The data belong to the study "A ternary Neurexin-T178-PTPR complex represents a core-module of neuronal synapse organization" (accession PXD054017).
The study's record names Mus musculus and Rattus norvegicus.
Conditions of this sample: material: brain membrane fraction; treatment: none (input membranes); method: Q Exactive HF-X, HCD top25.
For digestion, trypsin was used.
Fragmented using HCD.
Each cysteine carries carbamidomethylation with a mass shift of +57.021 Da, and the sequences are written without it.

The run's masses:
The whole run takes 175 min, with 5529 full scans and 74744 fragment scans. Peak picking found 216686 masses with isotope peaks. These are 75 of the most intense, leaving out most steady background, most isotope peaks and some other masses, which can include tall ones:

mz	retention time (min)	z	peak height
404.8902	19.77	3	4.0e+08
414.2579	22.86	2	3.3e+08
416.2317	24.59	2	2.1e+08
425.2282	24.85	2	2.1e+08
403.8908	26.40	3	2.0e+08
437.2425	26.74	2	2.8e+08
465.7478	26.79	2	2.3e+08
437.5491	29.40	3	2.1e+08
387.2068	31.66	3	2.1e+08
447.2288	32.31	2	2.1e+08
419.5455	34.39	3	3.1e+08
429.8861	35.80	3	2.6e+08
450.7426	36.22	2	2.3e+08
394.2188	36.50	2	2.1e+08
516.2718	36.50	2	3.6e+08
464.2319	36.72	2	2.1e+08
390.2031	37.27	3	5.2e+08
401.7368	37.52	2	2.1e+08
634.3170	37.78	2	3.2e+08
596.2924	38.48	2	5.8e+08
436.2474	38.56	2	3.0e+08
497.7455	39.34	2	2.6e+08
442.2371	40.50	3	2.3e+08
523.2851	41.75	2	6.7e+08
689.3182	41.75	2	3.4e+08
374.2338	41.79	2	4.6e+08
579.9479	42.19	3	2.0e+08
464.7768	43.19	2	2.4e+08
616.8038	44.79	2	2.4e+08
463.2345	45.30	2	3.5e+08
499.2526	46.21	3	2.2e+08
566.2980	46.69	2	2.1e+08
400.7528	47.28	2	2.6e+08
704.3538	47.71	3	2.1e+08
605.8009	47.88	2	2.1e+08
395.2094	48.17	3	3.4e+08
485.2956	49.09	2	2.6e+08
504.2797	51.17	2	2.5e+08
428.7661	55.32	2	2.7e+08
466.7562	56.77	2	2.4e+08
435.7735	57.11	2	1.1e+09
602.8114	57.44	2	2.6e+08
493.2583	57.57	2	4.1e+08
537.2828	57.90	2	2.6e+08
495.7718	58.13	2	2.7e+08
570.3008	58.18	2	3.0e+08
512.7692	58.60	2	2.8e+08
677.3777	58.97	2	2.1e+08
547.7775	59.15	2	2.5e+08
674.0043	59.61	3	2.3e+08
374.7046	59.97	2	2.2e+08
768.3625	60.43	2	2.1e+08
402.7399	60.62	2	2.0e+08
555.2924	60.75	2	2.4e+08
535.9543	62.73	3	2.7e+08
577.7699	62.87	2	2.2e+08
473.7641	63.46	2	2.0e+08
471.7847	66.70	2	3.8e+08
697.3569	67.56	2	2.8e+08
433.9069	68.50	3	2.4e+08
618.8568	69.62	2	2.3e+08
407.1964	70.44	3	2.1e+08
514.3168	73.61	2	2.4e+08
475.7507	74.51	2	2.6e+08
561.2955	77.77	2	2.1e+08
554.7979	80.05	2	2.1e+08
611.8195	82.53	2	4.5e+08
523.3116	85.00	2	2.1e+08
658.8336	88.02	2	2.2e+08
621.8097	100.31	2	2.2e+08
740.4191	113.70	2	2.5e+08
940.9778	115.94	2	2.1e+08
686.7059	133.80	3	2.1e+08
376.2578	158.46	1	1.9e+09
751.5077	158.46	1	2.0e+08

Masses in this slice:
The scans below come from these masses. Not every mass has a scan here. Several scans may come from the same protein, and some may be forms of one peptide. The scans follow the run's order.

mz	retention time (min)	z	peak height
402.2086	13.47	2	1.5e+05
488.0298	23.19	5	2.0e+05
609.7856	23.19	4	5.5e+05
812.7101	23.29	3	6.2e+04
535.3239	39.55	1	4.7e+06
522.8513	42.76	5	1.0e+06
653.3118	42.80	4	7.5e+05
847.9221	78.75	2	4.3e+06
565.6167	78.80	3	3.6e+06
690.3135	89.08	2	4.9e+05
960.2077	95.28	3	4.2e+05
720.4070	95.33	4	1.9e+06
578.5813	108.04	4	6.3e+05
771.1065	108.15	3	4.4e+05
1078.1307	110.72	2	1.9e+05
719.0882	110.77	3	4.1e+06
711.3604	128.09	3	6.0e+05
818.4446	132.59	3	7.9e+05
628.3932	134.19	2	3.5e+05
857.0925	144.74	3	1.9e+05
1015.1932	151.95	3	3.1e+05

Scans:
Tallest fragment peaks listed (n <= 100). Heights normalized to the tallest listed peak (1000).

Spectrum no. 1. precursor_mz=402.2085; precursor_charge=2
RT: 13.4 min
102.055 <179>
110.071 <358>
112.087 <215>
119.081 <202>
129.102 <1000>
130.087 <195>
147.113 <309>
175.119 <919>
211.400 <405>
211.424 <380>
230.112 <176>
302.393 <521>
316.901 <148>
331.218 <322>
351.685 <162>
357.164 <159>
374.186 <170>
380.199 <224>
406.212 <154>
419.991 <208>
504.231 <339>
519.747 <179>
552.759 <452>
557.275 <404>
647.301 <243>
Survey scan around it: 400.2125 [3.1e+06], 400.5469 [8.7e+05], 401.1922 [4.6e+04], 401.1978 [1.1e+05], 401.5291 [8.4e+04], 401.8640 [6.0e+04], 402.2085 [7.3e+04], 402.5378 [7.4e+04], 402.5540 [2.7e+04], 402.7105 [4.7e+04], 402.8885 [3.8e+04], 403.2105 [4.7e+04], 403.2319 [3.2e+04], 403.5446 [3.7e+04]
Peaks accounted for: no ion series assigned
Assignment: unknown

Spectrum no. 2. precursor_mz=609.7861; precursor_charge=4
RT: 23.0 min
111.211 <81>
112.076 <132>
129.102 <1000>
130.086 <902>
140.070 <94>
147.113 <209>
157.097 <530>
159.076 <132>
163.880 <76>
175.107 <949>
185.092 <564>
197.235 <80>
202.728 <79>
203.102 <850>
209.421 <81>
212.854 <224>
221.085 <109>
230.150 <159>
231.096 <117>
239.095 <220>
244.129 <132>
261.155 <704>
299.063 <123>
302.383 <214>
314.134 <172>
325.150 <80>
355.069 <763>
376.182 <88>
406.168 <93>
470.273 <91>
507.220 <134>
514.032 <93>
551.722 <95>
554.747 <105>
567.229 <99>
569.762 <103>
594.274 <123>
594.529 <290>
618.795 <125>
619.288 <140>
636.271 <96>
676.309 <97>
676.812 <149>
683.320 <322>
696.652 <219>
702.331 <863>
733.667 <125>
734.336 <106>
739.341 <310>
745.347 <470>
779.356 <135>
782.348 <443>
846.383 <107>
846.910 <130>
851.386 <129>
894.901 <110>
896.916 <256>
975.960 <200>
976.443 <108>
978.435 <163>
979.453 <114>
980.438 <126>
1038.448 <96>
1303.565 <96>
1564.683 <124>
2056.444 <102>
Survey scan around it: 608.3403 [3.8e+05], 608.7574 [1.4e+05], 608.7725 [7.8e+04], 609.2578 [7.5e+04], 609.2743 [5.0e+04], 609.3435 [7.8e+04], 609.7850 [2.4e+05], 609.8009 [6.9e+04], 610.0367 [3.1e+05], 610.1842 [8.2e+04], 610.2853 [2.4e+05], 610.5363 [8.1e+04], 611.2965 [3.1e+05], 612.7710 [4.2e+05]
Peaks accounted for: 129.10 is y(1)-H2O, 175.11 is a(2), 130.09 is y(1)-NH3, 702.33 is y(19)³⁺, 203.10 is b(2), 261.16 is y(2), 185.09 is b(2)-H2O, 745.35 is b(8), 782.35 is y(13)²⁺, 683.32 is y(18)³⁺, 896.92 is y(15)²⁺, 147.11 is y(1), 975.96 is y(17)²⁺, 314.13 is b(3)-H2O, 230.15 is int. TK, 676.81 is y(11)²⁺ isotope, 619.29 is y(10)²⁺ isotope, 507.22 is y(4), 159.08 is int. SA, 244.13 is y(2)-NH3, 851.39 is y(7), 618.80 is y(10)²⁺, 231.10 is int. TE, 979.45 is y(8), 846.38 is y(14)²⁺, 554.75 is y(9)²⁺, 676.31 is y(11)²⁺, 636.27 is y(5), 376.18 is y(3)
Assignment: TTEGPSATKPDDKEQSKEMN(deam)NK
Estimated confidence: good, 95%
Source protein: Microtubule-associated protein 6 (Map6, Q7TSJ2)

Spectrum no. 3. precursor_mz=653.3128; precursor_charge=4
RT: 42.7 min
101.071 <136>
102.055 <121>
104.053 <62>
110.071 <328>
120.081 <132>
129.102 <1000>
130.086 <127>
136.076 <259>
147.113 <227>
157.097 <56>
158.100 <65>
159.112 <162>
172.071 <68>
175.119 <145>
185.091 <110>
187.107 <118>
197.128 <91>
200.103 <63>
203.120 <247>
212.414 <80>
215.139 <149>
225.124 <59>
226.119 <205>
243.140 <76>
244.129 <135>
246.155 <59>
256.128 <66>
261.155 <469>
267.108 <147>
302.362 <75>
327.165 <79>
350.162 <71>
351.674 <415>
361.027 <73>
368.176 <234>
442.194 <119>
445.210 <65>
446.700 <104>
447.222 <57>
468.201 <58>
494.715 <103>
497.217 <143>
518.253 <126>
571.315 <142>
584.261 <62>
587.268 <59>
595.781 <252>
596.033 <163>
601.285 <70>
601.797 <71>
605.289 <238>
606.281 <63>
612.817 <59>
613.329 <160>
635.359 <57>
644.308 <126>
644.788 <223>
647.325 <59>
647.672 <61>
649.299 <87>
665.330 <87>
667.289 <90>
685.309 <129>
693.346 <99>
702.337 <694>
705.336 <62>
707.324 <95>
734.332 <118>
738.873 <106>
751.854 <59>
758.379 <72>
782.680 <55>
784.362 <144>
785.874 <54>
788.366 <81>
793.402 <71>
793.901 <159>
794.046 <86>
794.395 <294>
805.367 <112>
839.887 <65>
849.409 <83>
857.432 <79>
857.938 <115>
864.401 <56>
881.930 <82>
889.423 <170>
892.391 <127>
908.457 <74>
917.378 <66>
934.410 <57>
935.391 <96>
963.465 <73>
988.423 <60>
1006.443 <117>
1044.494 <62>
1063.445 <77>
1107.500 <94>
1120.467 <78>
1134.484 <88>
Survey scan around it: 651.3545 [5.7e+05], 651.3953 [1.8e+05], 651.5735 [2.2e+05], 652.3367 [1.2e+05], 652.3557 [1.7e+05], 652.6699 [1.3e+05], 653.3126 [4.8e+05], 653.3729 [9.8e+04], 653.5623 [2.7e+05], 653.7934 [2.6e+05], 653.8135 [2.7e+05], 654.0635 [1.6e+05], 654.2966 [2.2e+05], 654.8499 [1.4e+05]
Peaks accounted for: 129.10 is y(1)-H2O, 702.34 is y(7), 261.16 is y(2), 351.67 is y(7)²⁺, 110.07 is immonium H, 794.40 is y(15)-NH3²⁺, 136.08 is immonium Y, 595.78 is y(22)⁴⁺, 203.12 is a(2), 605.29 is y(6), 368.18 is b(3), 147.11 is y(1), 596.03 is y(22)⁴⁺ isotope, 793.90 is y(15)-H2O²⁺, 267.11 is int. HE, 497.22 is b(4), 101.07 is immonium Q, 244.13 is y(2)-NH3, 120.08 is immonium F, 685.31 is b(6), 130.09 is y(1)-NH3, 518.25 is y(5), 102.06 is immonium E, 442.19 is int. PSAAD, 1006.44 is b(9), 185.09 is int. PS, 738.87 is y(14)²⁺, 494.72 is b(9)-H2O²⁺, 935.39 is b(8), 667.29 is b(6)-H2O, 1134.48 is b(10), 665.33 is y(13)²⁺, 794.05 is y(22)³⁺, 881.93 is y(17)²⁺, 327.17 is int. PSAA, 963.47 is y(18)²⁺, 601.80 is y(12)²⁺ isotope, 350.16 is b(3)-H2O, 601.29 is y(12)²⁺, 256.13 is int. PSA, 917.38 is b(8)-H2O, 200.10 is int. AQ, 104.05 is immonium M, 705.34 is b(12)²⁺, 988.42 is b(9)-H2O, 587.27 is y(6)-H2O, 468.20 is b(8)²⁺, 447.22 is y(4), 157.10 is int. PS-CO
Assignment: MVHETSYSAQFKGEANKPSAADNK
Estimated confidence: firm, 99%
Source protein: Microtubule-associated protein 6 (Map6, Q7TSJ2)

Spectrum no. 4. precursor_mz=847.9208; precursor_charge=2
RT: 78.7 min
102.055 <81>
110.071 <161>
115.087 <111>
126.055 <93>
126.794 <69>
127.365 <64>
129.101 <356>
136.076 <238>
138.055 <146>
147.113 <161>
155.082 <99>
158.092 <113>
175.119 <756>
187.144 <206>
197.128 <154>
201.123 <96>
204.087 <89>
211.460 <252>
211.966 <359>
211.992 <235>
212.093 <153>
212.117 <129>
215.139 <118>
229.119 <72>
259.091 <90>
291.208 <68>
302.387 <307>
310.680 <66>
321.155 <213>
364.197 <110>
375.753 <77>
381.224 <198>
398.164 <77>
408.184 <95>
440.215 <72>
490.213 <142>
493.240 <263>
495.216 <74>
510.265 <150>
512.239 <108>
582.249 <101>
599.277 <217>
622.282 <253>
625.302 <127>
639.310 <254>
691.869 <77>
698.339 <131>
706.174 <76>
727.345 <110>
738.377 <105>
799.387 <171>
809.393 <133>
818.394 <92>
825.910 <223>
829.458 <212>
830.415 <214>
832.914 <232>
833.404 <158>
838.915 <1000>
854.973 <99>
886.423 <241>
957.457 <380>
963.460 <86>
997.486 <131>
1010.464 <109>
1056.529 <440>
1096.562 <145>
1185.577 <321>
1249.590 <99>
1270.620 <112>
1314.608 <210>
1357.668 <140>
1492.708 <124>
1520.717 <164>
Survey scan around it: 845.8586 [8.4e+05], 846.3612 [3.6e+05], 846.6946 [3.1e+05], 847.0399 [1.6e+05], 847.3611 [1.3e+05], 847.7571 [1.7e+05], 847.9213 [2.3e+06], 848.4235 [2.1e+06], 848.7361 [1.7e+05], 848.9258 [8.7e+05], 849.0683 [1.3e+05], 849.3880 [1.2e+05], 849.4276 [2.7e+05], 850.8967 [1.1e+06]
Peaks accounted for: 838.92 is prec-H2O²⁺, 175.12 is y(1), 1056.53 is y(10), 957.46 is y(9), 1185.58 is y(11), 493.24 is b(4)-NH3, 639.31 is b(5), 622.28 is b(5)-NH3, 886.42 is y(8), 136.08 is immonium Y, 599.28 is y(5), 321.16 is y(2)-NH3, 1314.61 is y(12), 381.22 is b(3), 799.39 is y(7), 1520.72 is b(14), 197.13 is a(2), 510.27 is b(4), 1096.56 is b(10), 1357.67 is b(13), 997.49 is b(9), 698.34 is y(6), 1492.71 is a(14), 158.09 is y(1)-NH3, 1270.62 is b(12), 727.35 is y(13)-NH3²⁺, 364.20 is b(3)-NH3, 512.24 is y(4), 738.38 is b(6), 582.25 is y(5)-NH3, 201.12 is int. TV, 408.18 is y(3)-NH3, 259.09 is int. EE, 102.06 is immonium E, 495.22 is y(4)-NH3, 440.22 is b(8)-NH3²⁺, 229.12 is int. EV
Assignment: (pyro)-QIREEVASTVSSSYR
Estimated confidence: firm, 99%
Source protein: Microtubule-associated protein 6 (Map6, Q7TSJ2)

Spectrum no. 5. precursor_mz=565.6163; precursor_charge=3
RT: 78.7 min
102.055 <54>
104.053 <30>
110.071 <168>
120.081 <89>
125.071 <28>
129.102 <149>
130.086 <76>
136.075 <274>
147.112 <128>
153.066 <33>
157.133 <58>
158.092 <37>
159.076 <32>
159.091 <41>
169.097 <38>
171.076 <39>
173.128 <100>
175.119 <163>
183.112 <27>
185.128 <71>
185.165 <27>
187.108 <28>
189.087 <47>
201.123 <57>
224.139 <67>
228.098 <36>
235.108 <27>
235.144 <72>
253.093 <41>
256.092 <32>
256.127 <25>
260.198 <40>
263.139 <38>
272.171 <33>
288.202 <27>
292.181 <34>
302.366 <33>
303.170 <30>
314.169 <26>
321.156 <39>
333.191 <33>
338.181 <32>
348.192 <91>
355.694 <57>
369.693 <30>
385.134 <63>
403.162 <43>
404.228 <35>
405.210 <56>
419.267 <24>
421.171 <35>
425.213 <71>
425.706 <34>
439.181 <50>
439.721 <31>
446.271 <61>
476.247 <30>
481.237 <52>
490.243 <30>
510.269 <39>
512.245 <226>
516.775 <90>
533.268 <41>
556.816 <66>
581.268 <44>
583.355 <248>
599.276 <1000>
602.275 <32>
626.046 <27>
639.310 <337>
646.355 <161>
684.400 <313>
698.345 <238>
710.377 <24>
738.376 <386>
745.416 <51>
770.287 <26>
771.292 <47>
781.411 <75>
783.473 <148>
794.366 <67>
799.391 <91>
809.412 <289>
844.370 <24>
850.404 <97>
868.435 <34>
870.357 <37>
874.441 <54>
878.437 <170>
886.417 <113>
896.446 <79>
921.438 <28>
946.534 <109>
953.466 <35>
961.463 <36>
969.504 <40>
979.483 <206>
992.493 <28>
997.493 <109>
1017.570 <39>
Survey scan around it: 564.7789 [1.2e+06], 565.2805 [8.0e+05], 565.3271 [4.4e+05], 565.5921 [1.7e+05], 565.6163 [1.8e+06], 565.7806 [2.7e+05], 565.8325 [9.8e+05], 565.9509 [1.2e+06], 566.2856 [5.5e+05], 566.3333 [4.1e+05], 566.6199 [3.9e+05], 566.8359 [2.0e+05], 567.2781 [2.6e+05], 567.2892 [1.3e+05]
Same neutral mass as scan 4, at another charge and at about the same time. Recurring here: that scan's b(6), b(9), y(1), y(4), y(5), y(6), y(7) and y(8).
Peaks accounted for: 599.28 is y(5), 738.38 is b(6), 639.31 is b(5), 809.41 is b(7), 136.08 is immonium Y, 698.35 is y(6), 512.25 is y(4), 979.48 is b(9)-H2O, 878.44 is b(8)-H2O, 175.12 is y(1), 886.42 is y(8), 997.49 is b(9), 173.13 is int. TV-CO, 799.39 is y(7), 896.45 is b(8), 781.41 is a(7), 425.21 is y(3), 201.12 is int. TV, 405.21 is b(7)²⁺, 102.06 is immonium E, 189.09 is int. ST, 581.27 is y(5)-H2O, 969.50 is a(9), 510.27 is b(4), 321.16 is y(2)-NH3, 171.08 is int. ST-H2O, 169.10 is int. VS-H2O, 158.09 is y(1)-NH3, 338.18 is y(2), 159.08 is int. AS, 439.72 is b(8)-H2O²⁺, 490.24 is b(9)-H2O²⁺, 369.69 is b(6)²⁺, 187.11 is int. VS, 183.11 is int. TV-H2O, 710.38 is a(6)
Assignment: (pyro)-QIREEVASTVSSSYR
Estimated confidence: firm, 99%
Source protein: Microtubule-associated protein 6 (Map6, Q7TSJ2)

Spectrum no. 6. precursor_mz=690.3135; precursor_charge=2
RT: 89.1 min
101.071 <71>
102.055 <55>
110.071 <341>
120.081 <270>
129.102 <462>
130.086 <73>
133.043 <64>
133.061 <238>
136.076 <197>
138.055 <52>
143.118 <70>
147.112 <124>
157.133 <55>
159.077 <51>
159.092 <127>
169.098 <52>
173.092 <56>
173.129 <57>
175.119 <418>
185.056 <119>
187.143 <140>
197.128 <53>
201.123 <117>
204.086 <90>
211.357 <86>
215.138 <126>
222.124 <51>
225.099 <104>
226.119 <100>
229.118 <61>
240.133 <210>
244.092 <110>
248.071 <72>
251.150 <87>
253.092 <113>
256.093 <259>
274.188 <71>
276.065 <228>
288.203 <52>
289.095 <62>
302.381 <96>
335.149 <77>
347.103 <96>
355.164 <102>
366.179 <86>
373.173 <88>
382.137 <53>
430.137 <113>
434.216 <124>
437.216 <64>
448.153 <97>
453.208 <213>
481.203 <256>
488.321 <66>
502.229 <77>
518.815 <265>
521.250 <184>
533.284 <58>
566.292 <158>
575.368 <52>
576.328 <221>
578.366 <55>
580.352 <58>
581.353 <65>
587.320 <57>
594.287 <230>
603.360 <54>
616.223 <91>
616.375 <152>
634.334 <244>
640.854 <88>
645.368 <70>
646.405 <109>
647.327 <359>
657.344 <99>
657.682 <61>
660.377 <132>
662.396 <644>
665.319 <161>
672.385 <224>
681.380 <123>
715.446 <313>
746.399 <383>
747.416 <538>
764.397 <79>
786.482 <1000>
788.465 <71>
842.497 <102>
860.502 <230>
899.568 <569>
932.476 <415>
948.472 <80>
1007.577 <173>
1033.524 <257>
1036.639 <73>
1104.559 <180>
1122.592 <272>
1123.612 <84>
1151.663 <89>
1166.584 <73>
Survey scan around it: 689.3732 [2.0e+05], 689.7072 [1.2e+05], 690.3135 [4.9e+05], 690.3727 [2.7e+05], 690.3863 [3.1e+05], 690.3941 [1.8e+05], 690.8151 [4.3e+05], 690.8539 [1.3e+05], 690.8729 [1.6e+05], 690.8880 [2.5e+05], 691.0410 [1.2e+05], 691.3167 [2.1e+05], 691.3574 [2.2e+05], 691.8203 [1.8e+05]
Peaks accounted for: 175.12 is y(1), 932.48 is y(7), 746.40 is y(6), 647.33 is y(5), 1033.52 is y(8), 276.07 is b(2), 1104.56 is y(9), 159.09 is immonium W, 434.22 is y(3), 430.14 is b(4)-H2O, 448.15 is b(4), 347.10 is b(3), 616.22 is b(5)-H2O, 335.15 is y(2), 248.07 is a(2), 133.04 is immonium C(cam), 533.28 is y(4)
Assignment: DCATWVNVVCR
Estimated confidence: firm, 99%
Source protein: Protein furry homolog (Fry, E9Q8I9)

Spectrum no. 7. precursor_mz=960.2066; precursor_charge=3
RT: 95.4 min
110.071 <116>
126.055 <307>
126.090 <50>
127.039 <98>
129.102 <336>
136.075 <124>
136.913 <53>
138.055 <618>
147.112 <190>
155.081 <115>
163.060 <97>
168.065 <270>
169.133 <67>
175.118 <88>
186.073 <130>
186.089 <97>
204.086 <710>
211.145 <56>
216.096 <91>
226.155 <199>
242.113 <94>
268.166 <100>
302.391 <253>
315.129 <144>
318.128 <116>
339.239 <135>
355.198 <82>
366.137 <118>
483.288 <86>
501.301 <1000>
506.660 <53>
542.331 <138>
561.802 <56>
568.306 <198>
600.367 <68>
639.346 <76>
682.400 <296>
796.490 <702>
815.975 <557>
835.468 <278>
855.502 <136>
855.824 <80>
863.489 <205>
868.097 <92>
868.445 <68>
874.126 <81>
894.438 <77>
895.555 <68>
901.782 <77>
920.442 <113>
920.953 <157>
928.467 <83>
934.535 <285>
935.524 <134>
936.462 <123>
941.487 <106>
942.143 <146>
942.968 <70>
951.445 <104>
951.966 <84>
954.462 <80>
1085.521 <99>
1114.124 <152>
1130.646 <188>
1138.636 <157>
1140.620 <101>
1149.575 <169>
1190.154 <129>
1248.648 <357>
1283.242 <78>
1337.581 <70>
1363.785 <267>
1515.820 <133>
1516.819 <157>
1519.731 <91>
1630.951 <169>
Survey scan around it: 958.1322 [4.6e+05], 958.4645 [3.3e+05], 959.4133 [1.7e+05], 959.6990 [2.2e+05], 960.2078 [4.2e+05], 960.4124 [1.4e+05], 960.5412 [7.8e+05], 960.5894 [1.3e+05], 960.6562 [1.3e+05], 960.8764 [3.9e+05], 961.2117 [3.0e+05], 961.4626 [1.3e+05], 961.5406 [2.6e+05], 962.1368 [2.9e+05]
Peaks accounted for: 501.30 is y(5), 796.49 is y(8), 815.98 is y(16)²⁺, 1248.65 is b(12), 129.10 is y(1)-H2O, 682.40 is y(13)²⁺, 1363.79 is y(13), 568.31 is int. PKDQV, 147.11 is y(1), 1630.95 is y(16), 1149.58 is b(11), 1516.82 is b(15) isotope, 1138.64 is y(11), 315.13 is b(3), 855.50 is y(25)³⁺, 339.24 is int. PLK, 1515.82 is b(15), 268.17 is int. PGL, 186.09 is b(2), 242.11 is int. PGS, 483.29 is y(5)-H2O, 355.20 is int. PGSL, 855.82 is y(25)³⁺ isotope, 639.35 is int. PLKDQG, 600.37 is y(6), 895.56 is y(9)
Assignment: GQEPLKDQGPVVPGLPKDQVPVVPGSLK
Estimated confidence: good, 90%
Source protein: Microtubule-associated protein 6 (Map6, Q7TSJ2)

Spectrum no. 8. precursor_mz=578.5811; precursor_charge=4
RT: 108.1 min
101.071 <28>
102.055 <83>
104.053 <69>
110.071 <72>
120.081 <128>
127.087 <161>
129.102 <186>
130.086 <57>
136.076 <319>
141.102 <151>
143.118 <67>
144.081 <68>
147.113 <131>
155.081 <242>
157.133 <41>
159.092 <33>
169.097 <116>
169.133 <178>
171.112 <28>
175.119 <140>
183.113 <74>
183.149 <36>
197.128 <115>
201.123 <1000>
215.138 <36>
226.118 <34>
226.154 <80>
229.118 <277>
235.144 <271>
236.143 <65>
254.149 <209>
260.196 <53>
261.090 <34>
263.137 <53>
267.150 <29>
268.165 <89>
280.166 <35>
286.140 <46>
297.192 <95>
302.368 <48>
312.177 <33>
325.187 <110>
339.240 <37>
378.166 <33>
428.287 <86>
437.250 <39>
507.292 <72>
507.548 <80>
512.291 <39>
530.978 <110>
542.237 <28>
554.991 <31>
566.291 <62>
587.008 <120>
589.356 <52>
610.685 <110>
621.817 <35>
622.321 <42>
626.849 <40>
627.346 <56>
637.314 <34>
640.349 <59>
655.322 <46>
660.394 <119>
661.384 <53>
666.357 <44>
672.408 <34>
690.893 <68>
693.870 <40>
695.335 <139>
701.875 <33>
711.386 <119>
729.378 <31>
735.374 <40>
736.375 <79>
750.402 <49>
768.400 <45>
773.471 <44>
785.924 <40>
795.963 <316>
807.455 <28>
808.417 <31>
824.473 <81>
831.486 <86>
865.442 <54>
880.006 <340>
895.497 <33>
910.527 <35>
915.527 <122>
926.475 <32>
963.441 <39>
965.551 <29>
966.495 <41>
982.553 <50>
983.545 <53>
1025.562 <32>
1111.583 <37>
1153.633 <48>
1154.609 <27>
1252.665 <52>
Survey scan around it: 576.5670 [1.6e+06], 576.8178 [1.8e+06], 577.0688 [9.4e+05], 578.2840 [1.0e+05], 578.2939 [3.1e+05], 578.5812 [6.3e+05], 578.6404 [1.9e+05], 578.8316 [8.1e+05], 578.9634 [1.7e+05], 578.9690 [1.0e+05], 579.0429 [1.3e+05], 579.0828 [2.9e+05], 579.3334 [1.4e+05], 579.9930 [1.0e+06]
Peaks accounted for: 201.12 is a(2), 880.01 is y(16)²⁺, 795.96 is y(14)²⁺, 229.12 is b(2), 254.15 is int. GPV, 129.10 is y(1)-H2O, 147.11 is y(1), 915.53 is y(17)²⁺, 587.01 is y(16)³⁺, 660.39 is y(6), 325.19 is int. GPVA, 610.69 is y(17)³⁺, 530.98 is y(14)³⁺, 268.17 is int. LGP, 831.49 is y(15)²⁺, 102.06 is immonium E, 507.55 is y(19)⁴⁺ isotope, 110.07 is immonium H, 507.29 is y(19)⁴⁺, 690.89 is y(12)²⁺, 130.09 is y(1)-NH3, 627.35 is y(11)²⁺ isotope, 260.20 is y(2), 589.36 is y(5), 1153.63 is y(10), 286.14 is b(3), 773.47 is y(7), 626.85 is y(11)²⁺, 339.24 is int. PIK, 910.53 is y(8), 1025.56 is y(9), 101.07 is immonium Q
Assignment: DLGPVAPAPIKVQDHIASELLK
Estimated confidence: firm, 99%
Source protein: Microtubule-associated protein 6 (Map6, Q7TSJ2)
Probably co-isolated: YVDLMESAIAQSIHR (3+), giving 175.12 is y(1), 263.14 is b(2), 312.18 is y(2), 378.17 is b(3), 512.29 is y(4), 640.35 is y(5), 711.39 is y(6), 824.47 is y(7), 895.50 is y(8), 982.55 is y(9), 1111.58 is y(10)

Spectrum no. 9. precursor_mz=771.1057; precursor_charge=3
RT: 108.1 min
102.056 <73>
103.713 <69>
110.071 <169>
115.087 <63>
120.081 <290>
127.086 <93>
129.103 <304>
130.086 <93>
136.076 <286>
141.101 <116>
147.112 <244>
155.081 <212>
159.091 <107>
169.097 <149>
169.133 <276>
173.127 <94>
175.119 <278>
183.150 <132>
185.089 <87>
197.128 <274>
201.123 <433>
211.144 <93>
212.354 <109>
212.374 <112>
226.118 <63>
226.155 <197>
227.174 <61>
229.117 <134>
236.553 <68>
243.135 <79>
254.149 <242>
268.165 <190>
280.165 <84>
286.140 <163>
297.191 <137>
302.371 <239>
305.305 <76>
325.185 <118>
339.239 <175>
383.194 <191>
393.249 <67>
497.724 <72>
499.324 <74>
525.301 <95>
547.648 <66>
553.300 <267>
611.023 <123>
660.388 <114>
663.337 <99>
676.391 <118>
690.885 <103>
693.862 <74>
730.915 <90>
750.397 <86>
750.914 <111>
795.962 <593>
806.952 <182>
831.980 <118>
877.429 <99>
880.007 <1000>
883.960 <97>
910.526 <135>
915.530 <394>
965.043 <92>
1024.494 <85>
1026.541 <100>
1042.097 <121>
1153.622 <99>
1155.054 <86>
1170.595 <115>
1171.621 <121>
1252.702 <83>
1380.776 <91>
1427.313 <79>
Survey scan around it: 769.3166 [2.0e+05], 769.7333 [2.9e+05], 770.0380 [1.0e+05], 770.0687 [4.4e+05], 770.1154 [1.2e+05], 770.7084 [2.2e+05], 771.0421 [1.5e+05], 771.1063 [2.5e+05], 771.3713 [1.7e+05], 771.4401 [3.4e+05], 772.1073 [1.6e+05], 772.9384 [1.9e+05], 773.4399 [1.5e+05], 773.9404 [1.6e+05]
Same neutral mass as scan 8, in a different charge state and at about the same time. Recurring here: scan 8's y(1), y(6), y(8), y(10), y(12)²⁺, y(14)²⁺, y(16)²⁺ and y(17)²⁺.
Peaks accounted for: 880.01 is y(16)²⁺, 795.96 is y(14)²⁺, 201.12 is a(2), 915.53 is y(17)²⁺, 129.10 is y(1)-H2O, 553.30 is b(6), 147.11 is y(1), 254.15 is int. GPV, 383.19 is b(4), 268.17 is int. LGP, 339.24 is int. PIK, 110.07 is immonium H, 286.14 is b(3), 910.53 is y(8), 229.12 is b(2), 1042.10 is y(20)²⁺, 325.19 is int. GPVA, 660.39 is y(6), 690.89 is y(12)²⁺, 1026.54 is b(20)²⁺, 1153.62 is y(10), 525.30 is a(6), 130.09 is y(1)-NH3, 965.04 is y(18)²⁺, 1380.78 is y(12), 1252.70 is y(11), 102.06 is immonium E
Assignment: DLGPVAPAPIKVQDHIASELLK
Estimated confidence: firm, 99%
Source protein: Microtubule-associated protein 6 (Map6, Q7TSJ2)

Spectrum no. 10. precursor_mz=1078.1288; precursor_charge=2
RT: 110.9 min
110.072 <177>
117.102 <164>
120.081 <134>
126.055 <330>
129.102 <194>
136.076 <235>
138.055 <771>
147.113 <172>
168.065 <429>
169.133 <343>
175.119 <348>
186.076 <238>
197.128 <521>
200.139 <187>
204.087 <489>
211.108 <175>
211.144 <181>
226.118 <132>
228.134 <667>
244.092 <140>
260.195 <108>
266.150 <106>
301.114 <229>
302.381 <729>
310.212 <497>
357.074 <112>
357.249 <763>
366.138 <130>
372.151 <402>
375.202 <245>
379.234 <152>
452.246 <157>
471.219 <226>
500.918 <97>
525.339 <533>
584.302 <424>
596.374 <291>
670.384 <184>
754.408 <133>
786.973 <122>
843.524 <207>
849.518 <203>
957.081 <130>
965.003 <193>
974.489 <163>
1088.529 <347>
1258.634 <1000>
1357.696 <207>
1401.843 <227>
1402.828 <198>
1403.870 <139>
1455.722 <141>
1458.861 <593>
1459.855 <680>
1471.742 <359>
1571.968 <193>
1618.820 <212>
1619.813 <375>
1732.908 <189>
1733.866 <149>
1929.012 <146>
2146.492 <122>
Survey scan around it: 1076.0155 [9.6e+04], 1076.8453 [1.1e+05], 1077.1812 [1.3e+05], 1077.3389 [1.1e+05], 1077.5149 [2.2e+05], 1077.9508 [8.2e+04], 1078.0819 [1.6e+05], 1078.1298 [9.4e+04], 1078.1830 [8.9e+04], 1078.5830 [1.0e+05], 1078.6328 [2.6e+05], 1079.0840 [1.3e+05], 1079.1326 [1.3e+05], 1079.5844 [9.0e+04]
Peaks accounted for: 357.25 is y(3), 1459.86 is y(15) isotope, 228.13 is int. GAV, 1458.86 is y(15), 525.34 is y(5), 584.30 is b(6), 372.15 is b(4), 596.37 is y(6), 301.11 is b(3), 1401.84 is y(14), 471.22 is b(5), 849.52 is y(9), 1402.83 is y(14) isotope, 129.10 is y(1)-H2O, 147.11 is y(1), 379.23 is int. PAPI, 244.09 is b(2), 754.41 is b(8), 260.20 is y(2), 266.15 is int. PAP
Assignment: DQGAVLLGPVKDLGPVAPAPIK
Estimated confidence: firm, 99%
Source protein: Microtubule-associated protein 6 (Map6, Q7TSJ2)

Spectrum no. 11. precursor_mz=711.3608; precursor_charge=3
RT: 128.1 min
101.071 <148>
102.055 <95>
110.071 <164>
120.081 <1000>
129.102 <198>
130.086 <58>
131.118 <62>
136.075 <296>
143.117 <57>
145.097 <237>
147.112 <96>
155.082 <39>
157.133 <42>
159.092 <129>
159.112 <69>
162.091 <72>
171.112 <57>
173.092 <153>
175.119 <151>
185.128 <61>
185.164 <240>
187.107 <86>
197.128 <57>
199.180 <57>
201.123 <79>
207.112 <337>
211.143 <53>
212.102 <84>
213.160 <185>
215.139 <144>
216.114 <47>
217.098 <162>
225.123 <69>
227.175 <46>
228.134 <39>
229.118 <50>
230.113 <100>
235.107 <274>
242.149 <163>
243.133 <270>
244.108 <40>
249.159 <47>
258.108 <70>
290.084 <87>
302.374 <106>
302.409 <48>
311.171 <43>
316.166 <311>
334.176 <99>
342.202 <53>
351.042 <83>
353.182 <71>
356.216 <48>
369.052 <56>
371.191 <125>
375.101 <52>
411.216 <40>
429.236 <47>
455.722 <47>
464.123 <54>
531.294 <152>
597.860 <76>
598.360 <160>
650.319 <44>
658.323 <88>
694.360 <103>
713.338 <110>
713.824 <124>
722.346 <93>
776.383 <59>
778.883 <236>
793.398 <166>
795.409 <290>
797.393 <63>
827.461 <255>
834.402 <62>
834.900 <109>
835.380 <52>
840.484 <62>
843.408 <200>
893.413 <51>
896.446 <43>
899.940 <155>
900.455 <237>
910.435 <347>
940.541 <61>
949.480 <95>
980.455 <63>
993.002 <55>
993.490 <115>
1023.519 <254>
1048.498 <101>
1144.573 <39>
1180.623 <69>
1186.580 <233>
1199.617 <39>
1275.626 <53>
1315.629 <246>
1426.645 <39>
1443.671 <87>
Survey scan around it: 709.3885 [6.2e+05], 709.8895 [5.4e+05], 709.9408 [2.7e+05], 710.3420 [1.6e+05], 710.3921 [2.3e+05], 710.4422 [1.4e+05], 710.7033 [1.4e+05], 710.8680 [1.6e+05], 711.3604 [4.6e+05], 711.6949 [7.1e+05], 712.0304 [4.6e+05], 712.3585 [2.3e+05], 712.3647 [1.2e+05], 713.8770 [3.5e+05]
Peaks accounted for: 120.08 is immonium F, 910.44 is y(7), 207.11 is a(2), 316.17 is b(3)-H2O, 136.08 is immonium Y, 795.41 is y(6), 235.11 is b(2), 243.13 is int. LE, 1023.52 is y(8), 1315.63 is y(10), 185.16 is int. VL-CO, 900.46 is y(14)²⁺ isotope, 778.88 is y(12)²⁺, 1186.58 is y(9), 843.41 is y(13)²⁺, 129.10 is y(1)-H2O, 213.16 is int. VL, 242.15 is int. LQ, 217.10 is b(2)-H2O, 899.94 is y(14)²⁺, 531.29 is y(4), 101.07 is immonium Q, 215.14 is int. LE-CO, 371.19 is int. ELQ, 713.82 is y(11)-NH3²⁺, 993.49 is b(16)²⁺, 713.34 is y(11)-H2O²⁺, 834.90 is y(13)-NH3²⁺, 694.36 is y(5), 230.11 is int. QE-CO, 334.18 is b(3), 147.11 is y(1), 949.48 is y(15)²⁺, 102.06 is immonium E, 722.35 is y(11)²⁺, 658.32 is y(10)²⁺, 1443.67 is y(11), 187.11 is int. SV, 201.12 is int. LD-CO, 353.18 is int. ELQ-H2O, 258.11 is int. QE, 225.12 is int. LE-H2O, 159.11 is int. SV-CO, 834.40 is y(13)-H2O²⁺, 130.09 is y(1)-NH3, 993.00 is y(16)²⁺, 342.20 is int. VLE, 893.41 is y(7)-NH3, 229.12 is int. LD, 356.22 is int. LEL, 455.72 is y(7)²⁺, 429.24 is int. SVLE, 1426.65 is y(11)-NH3
Assignment: FSVLELQEYLDTYNNRK
Estimated confidence: firm, 99%
Source protein: Protein furry homolog (Fry, E9Q8I9)

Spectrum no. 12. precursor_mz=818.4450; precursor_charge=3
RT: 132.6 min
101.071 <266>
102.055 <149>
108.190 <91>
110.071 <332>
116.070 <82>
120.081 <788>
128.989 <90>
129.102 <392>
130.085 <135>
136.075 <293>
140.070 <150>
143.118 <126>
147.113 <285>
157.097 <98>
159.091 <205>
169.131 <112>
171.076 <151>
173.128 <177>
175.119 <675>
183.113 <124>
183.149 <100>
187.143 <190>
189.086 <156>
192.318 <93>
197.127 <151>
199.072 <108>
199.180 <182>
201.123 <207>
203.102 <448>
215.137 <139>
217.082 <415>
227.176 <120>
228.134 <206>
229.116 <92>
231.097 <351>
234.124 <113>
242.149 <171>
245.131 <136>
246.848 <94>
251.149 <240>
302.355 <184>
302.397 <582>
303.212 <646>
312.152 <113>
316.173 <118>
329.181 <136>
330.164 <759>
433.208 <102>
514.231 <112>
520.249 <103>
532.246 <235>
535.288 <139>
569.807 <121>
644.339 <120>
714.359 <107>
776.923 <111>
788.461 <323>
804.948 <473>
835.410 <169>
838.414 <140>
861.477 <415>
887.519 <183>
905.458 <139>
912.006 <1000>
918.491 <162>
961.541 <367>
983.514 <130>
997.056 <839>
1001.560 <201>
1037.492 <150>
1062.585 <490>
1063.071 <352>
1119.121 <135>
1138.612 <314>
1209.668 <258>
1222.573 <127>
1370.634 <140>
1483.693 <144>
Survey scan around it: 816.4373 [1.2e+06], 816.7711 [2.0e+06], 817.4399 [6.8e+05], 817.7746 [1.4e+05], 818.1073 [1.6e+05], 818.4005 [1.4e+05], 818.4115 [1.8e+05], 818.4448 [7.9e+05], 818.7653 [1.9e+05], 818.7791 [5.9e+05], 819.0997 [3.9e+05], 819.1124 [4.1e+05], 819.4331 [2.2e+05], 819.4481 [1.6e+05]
Peaks accounted for: 912.01 is y(17)²⁺, 997.06 is y(19)²⁺, 330.16 is b(3), 175.12 is y(1), 303.21 is y(2), 1062.59 is y(20)²⁺, 804.95 is y(15)²⁺, 217.08 is b(2), 861.48 is y(16)²⁺, 129.10 is int. VG-CO, 961.54 is y(18)²⁺, 1063.07 is y(20)²⁺ isotope, 110.07 is immonium H, 788.46 is y(7), 1138.61 is y(10), 101.07 is immonium Q, 1209.67 is y(11), 532.25 is b(5), 201.12 is int. VT, 1001.56 is y(9), 187.14 is int. TL-CO, 887.52 is y(8), 199.18 is int. II-CO, 173.13 is int. VT-CO, 918.49 is b(18)²⁺, 189.09 is a(2), 197.13 is int. TL-H2O, 215.14 is int. TL, 245.13 is int. LM, 329.18 is int. QSL, 1119.12 is y(21)²⁺, 183.11 is int. VT-H2O, 569.81 is y(10)²⁺, 227.18 is int. II, 316.17 is int. LMA, 312.15 is b(3)-H2O, 514.23 is b(5)-H2O, 199.07 is b(2)-H2O, 714.36 is b(7)-H2O, 157.10 is int. VG, 229.12 is int. DL
Assignment: TDLMAVTLAQSLAHNVGIISDKR
Estimated confidence: firm, 99%
Source protein: Disintegrin and metalloproteinase domain-containing protein 22 (Adam22, Q9R1V6)

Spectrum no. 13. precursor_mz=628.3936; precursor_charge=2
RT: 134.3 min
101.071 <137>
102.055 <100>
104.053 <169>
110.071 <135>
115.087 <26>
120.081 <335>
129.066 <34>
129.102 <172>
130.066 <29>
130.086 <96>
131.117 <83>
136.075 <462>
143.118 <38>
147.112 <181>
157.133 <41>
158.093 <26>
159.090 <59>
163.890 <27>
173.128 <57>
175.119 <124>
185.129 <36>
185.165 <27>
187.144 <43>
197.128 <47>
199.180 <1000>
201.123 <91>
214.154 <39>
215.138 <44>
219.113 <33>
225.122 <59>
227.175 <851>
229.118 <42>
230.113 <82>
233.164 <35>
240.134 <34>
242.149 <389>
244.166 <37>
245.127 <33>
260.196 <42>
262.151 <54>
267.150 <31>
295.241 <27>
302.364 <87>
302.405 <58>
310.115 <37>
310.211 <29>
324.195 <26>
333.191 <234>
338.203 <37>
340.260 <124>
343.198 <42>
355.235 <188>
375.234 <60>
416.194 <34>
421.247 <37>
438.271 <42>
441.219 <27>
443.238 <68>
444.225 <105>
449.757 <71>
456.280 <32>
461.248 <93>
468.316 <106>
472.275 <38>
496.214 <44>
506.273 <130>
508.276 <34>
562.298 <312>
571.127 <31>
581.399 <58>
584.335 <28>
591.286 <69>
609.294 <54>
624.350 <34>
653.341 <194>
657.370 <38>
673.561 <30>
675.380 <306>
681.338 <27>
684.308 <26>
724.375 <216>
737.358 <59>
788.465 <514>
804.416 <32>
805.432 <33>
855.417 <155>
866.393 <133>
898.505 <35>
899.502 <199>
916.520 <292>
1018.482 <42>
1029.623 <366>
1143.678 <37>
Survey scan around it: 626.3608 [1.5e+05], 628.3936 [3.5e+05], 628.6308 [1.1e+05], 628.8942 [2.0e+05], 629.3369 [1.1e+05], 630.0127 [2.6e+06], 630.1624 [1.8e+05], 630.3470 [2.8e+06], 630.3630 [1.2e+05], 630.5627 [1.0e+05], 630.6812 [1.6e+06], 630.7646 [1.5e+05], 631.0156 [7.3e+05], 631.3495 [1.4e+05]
Peaks accounted for: 199.18 is a(2), 227.18 is b(2), 788.47 is y(6), 242.15 is int. LQ, 562.30 is y(4), 675.38 is y(5), 916.52 is y(7), 333.19 is y(2), 899.50 is y(7)-NH3, 355.24 is int. LLQ, 147.11 is y(1), 129.10 is y(1)-H2O, 101.07 is immonium Q, 340.26 is b(3), 468.32 is b(4), 444.23 is y(3)-NH3, 130.09 is y(1)-NH3, 461.25 is y(3), 230.11 is int. TQ, 449.76 is y(7)-H2O²⁺, 443.24 is y(3)-H2O, 159.09 is immonium W, 581.40 is b(5), 197.13 is int. LT-H2O, 215.14 is int. LT, 187.14 is int. LT-CO, 343.20 is int. LTQ, 214.15 is int. LQ-CO, 657.37 is y(5)-H2O, 898.51 is y(7)-H2O, 416.19 is int. TQW, 456.28 is int. QLLT
Assignment: LLLQLLTQWK
Estimated confidence: firm, 99%
Source protein: Protein furry homolog (Fry, E9Q8I9)

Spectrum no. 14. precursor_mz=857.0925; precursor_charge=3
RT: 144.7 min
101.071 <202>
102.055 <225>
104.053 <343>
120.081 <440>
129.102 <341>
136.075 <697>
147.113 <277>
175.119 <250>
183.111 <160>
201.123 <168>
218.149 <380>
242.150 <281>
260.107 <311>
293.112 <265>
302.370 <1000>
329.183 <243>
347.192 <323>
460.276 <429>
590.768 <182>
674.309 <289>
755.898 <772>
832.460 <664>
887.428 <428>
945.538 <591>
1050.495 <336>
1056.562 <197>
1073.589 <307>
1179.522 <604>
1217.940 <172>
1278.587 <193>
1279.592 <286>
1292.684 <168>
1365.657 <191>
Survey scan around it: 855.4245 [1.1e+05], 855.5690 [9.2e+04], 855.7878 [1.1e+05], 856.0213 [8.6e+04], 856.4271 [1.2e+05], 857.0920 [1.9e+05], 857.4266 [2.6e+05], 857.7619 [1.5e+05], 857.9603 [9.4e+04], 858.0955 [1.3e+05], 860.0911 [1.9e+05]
Peaks accounted for: 136.08 is immonium Y, 832.46 is y(7), 1179.52 is b(10), 945.54 is y(8), 460.28 is y(4), 887.43 is b(8), 218.15 is y(2), 104.05 is immonium M, 129.10 is y(1)-H2O, 1050.50 is b(9), 347.19 is y(3), 260.11 is int. MQ, 1073.59 is y(9), 674.31 is b(12)-H2O²⁺, 1279.59 is b(11) isotope, 242.15 is int. QL, 147.11 is y(1), 293.11 is int. YE, 329.18 is y(3)-H2O, 102.06 is immonium E, 101.07 is immonium Q, 1056.56 is y(9)-NH3, 1278.59 is b(11), 1365.66 is b(12), 201.12 is y(2)-NH3
Assignment: ASDTNREIYEVSMQLMQILEAK
Estimated confidence: firm, 99%
Source protein: Protein furry homolog (Fry, E9Q8I9)

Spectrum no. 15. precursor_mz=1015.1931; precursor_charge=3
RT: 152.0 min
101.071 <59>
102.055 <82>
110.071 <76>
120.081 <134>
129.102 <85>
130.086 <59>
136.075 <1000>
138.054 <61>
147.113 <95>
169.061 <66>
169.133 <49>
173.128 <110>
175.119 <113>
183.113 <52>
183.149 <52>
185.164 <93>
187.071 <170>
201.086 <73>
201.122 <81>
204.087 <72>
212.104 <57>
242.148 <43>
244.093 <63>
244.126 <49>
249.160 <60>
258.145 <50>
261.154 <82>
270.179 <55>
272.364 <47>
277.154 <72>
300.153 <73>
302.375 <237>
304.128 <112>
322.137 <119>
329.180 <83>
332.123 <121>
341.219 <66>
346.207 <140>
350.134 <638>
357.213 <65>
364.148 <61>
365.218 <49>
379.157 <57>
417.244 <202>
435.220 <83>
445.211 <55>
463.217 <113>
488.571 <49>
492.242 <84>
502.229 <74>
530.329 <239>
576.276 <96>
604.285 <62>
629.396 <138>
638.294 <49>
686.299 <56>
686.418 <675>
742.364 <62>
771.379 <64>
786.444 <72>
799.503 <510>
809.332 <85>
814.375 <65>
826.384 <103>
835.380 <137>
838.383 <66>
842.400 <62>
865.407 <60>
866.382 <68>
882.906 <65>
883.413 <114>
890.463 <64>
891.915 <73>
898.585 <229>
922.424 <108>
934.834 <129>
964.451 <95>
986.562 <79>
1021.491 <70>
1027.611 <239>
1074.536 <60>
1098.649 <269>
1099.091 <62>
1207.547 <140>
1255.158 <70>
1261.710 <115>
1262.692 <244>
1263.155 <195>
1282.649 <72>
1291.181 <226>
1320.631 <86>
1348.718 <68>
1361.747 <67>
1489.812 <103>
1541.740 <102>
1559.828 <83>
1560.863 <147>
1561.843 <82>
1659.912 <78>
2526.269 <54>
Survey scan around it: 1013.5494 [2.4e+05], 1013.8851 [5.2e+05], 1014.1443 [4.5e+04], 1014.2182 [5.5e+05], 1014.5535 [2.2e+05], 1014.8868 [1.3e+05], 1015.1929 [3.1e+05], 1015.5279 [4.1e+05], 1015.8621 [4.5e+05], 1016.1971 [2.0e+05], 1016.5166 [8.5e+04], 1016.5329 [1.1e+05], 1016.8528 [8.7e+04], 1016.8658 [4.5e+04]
Peaks accounted for: 136.08 is immonium Y, 686.42 is y(7), 350.13 is b(3), 799.50 is y(8), 1098.65 is y(11), 530.33 is y(5), 1027.61 is y(10), 1291.18 is y(25)²⁺, 417.24 is y(4), 187.07 is b(2), 1560.86 is y(15), 346.21 is y(3), 629.40 is y(6), 835.38 is b(16)²⁺, 332.12 is b(3)-H2O, 322.14 is a(3), 1261.71 is y(12), 883.41 is b(17)-NH3²⁺, 463.22 is b(4), 1489.81 is y(14), 826.38 is b(16)-H2O²⁺, 964.45 is b(18)-H2O²⁺, 147.11 is y(1), 129.10 is y(1)-H2O, 329.18 is y(3)-NH3, 435.22 is a(4), 102.06 is a(1), 1561.84 is y(15) isotope, 201.12 is y(2)-NH3, 1659.91 is y(16), 110.07 is immonium H, 502.23 is b(5)-H2O, 201.09 is int. AE, 300.15 is int. ADL, 277.15 is int. YL, 1282.65 is y(25)-NH3²⁺, 341.22 is int. GVLA, 169.06 is b(2)-H2O, 814.38 is b(8)-H2O, 364.15 is int. YAE, 249.16 is int. YL-CO, 101.07 is immonium Q, 130.09 is y(1)-NH3, 212.10 is int. PN, 270.18 is int. VIG, 445.21 is b(4)-H2O
Assignment: EGYLGPNTGNMHIVADLYAEVIGVLAQAK
Estimated confidence: firm, 98%
Source protein: Protein furry homolog (Fry, E9Q8I9)

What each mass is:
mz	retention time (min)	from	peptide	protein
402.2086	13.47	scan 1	unknown	-
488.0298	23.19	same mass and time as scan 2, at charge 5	TTEGPSATKPDDKEQSKEMN(deam)NK	Map6
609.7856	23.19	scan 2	TTEGPSATKPDDKEQSKEMN(deam)NK	Map6
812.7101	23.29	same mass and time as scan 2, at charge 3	TTEGPSATKPDDKEQSKEMN(deam)NK	Map6
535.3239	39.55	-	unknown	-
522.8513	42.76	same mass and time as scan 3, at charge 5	MVHETSYSAQFKGEANKPSAADNK	Map6
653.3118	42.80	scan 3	MVHETSYSAQFKGEANKPSAADNK	Map6
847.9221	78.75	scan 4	(pyro)-QIREEVASTVSSSYR	Map6
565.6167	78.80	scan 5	(pyro)-QIREEVASTVSSSYR	Map6
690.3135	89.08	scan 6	DCATWVNVVCR	Fry
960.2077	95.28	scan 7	GQEPLKDQGPVVPGLPKDQVPVVPGSLK	Map6
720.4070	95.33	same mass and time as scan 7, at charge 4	GQEPLKDQGPVVPGLPKDQVPVVPGSLK	Map6
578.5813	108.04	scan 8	DLGPVAPAPIKVQDHIASELLK	Map6
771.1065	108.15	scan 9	DLGPVAPAPIKVQDHIASELLK	Map6
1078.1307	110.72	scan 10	DQGAVLLGPVKDLGPVAPAPIK	Map6
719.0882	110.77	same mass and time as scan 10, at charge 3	DQGAVLLGPVKDLGPVAPAPIK	Map6
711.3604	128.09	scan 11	FSVLELQEYLDTYNNRK	Fry
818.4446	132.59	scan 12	TDLMAVTLAQSLAHNVGIISDKR	Adam22
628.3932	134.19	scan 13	LLLQLLTQWK	Fry
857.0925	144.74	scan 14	ASDTNREIYEVSMQLMQILEAK	Fry
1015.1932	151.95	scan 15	EGYLGPNTGNMHIVADLYAEVIGVLAQAK	Fry

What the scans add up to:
- Scans 2, 3, 4, 5, 7, 8, 9 and 10: 6 peptides of Microtubule-associated protein 6 (Map6, Q7TSJ2). These scans cover residues 417-431, 459-482, 541-562, 602-629 and 641-673 of its 906 residues.
- Scans 6, 11, 13, 14 and 15: 5 peptides of Protein furry homolog (Fry, E9Q8I9). These scans cover residues 211-239, 688-697, 1266-1287, 2208-2218 and 2781-2797 of its 3020 residues.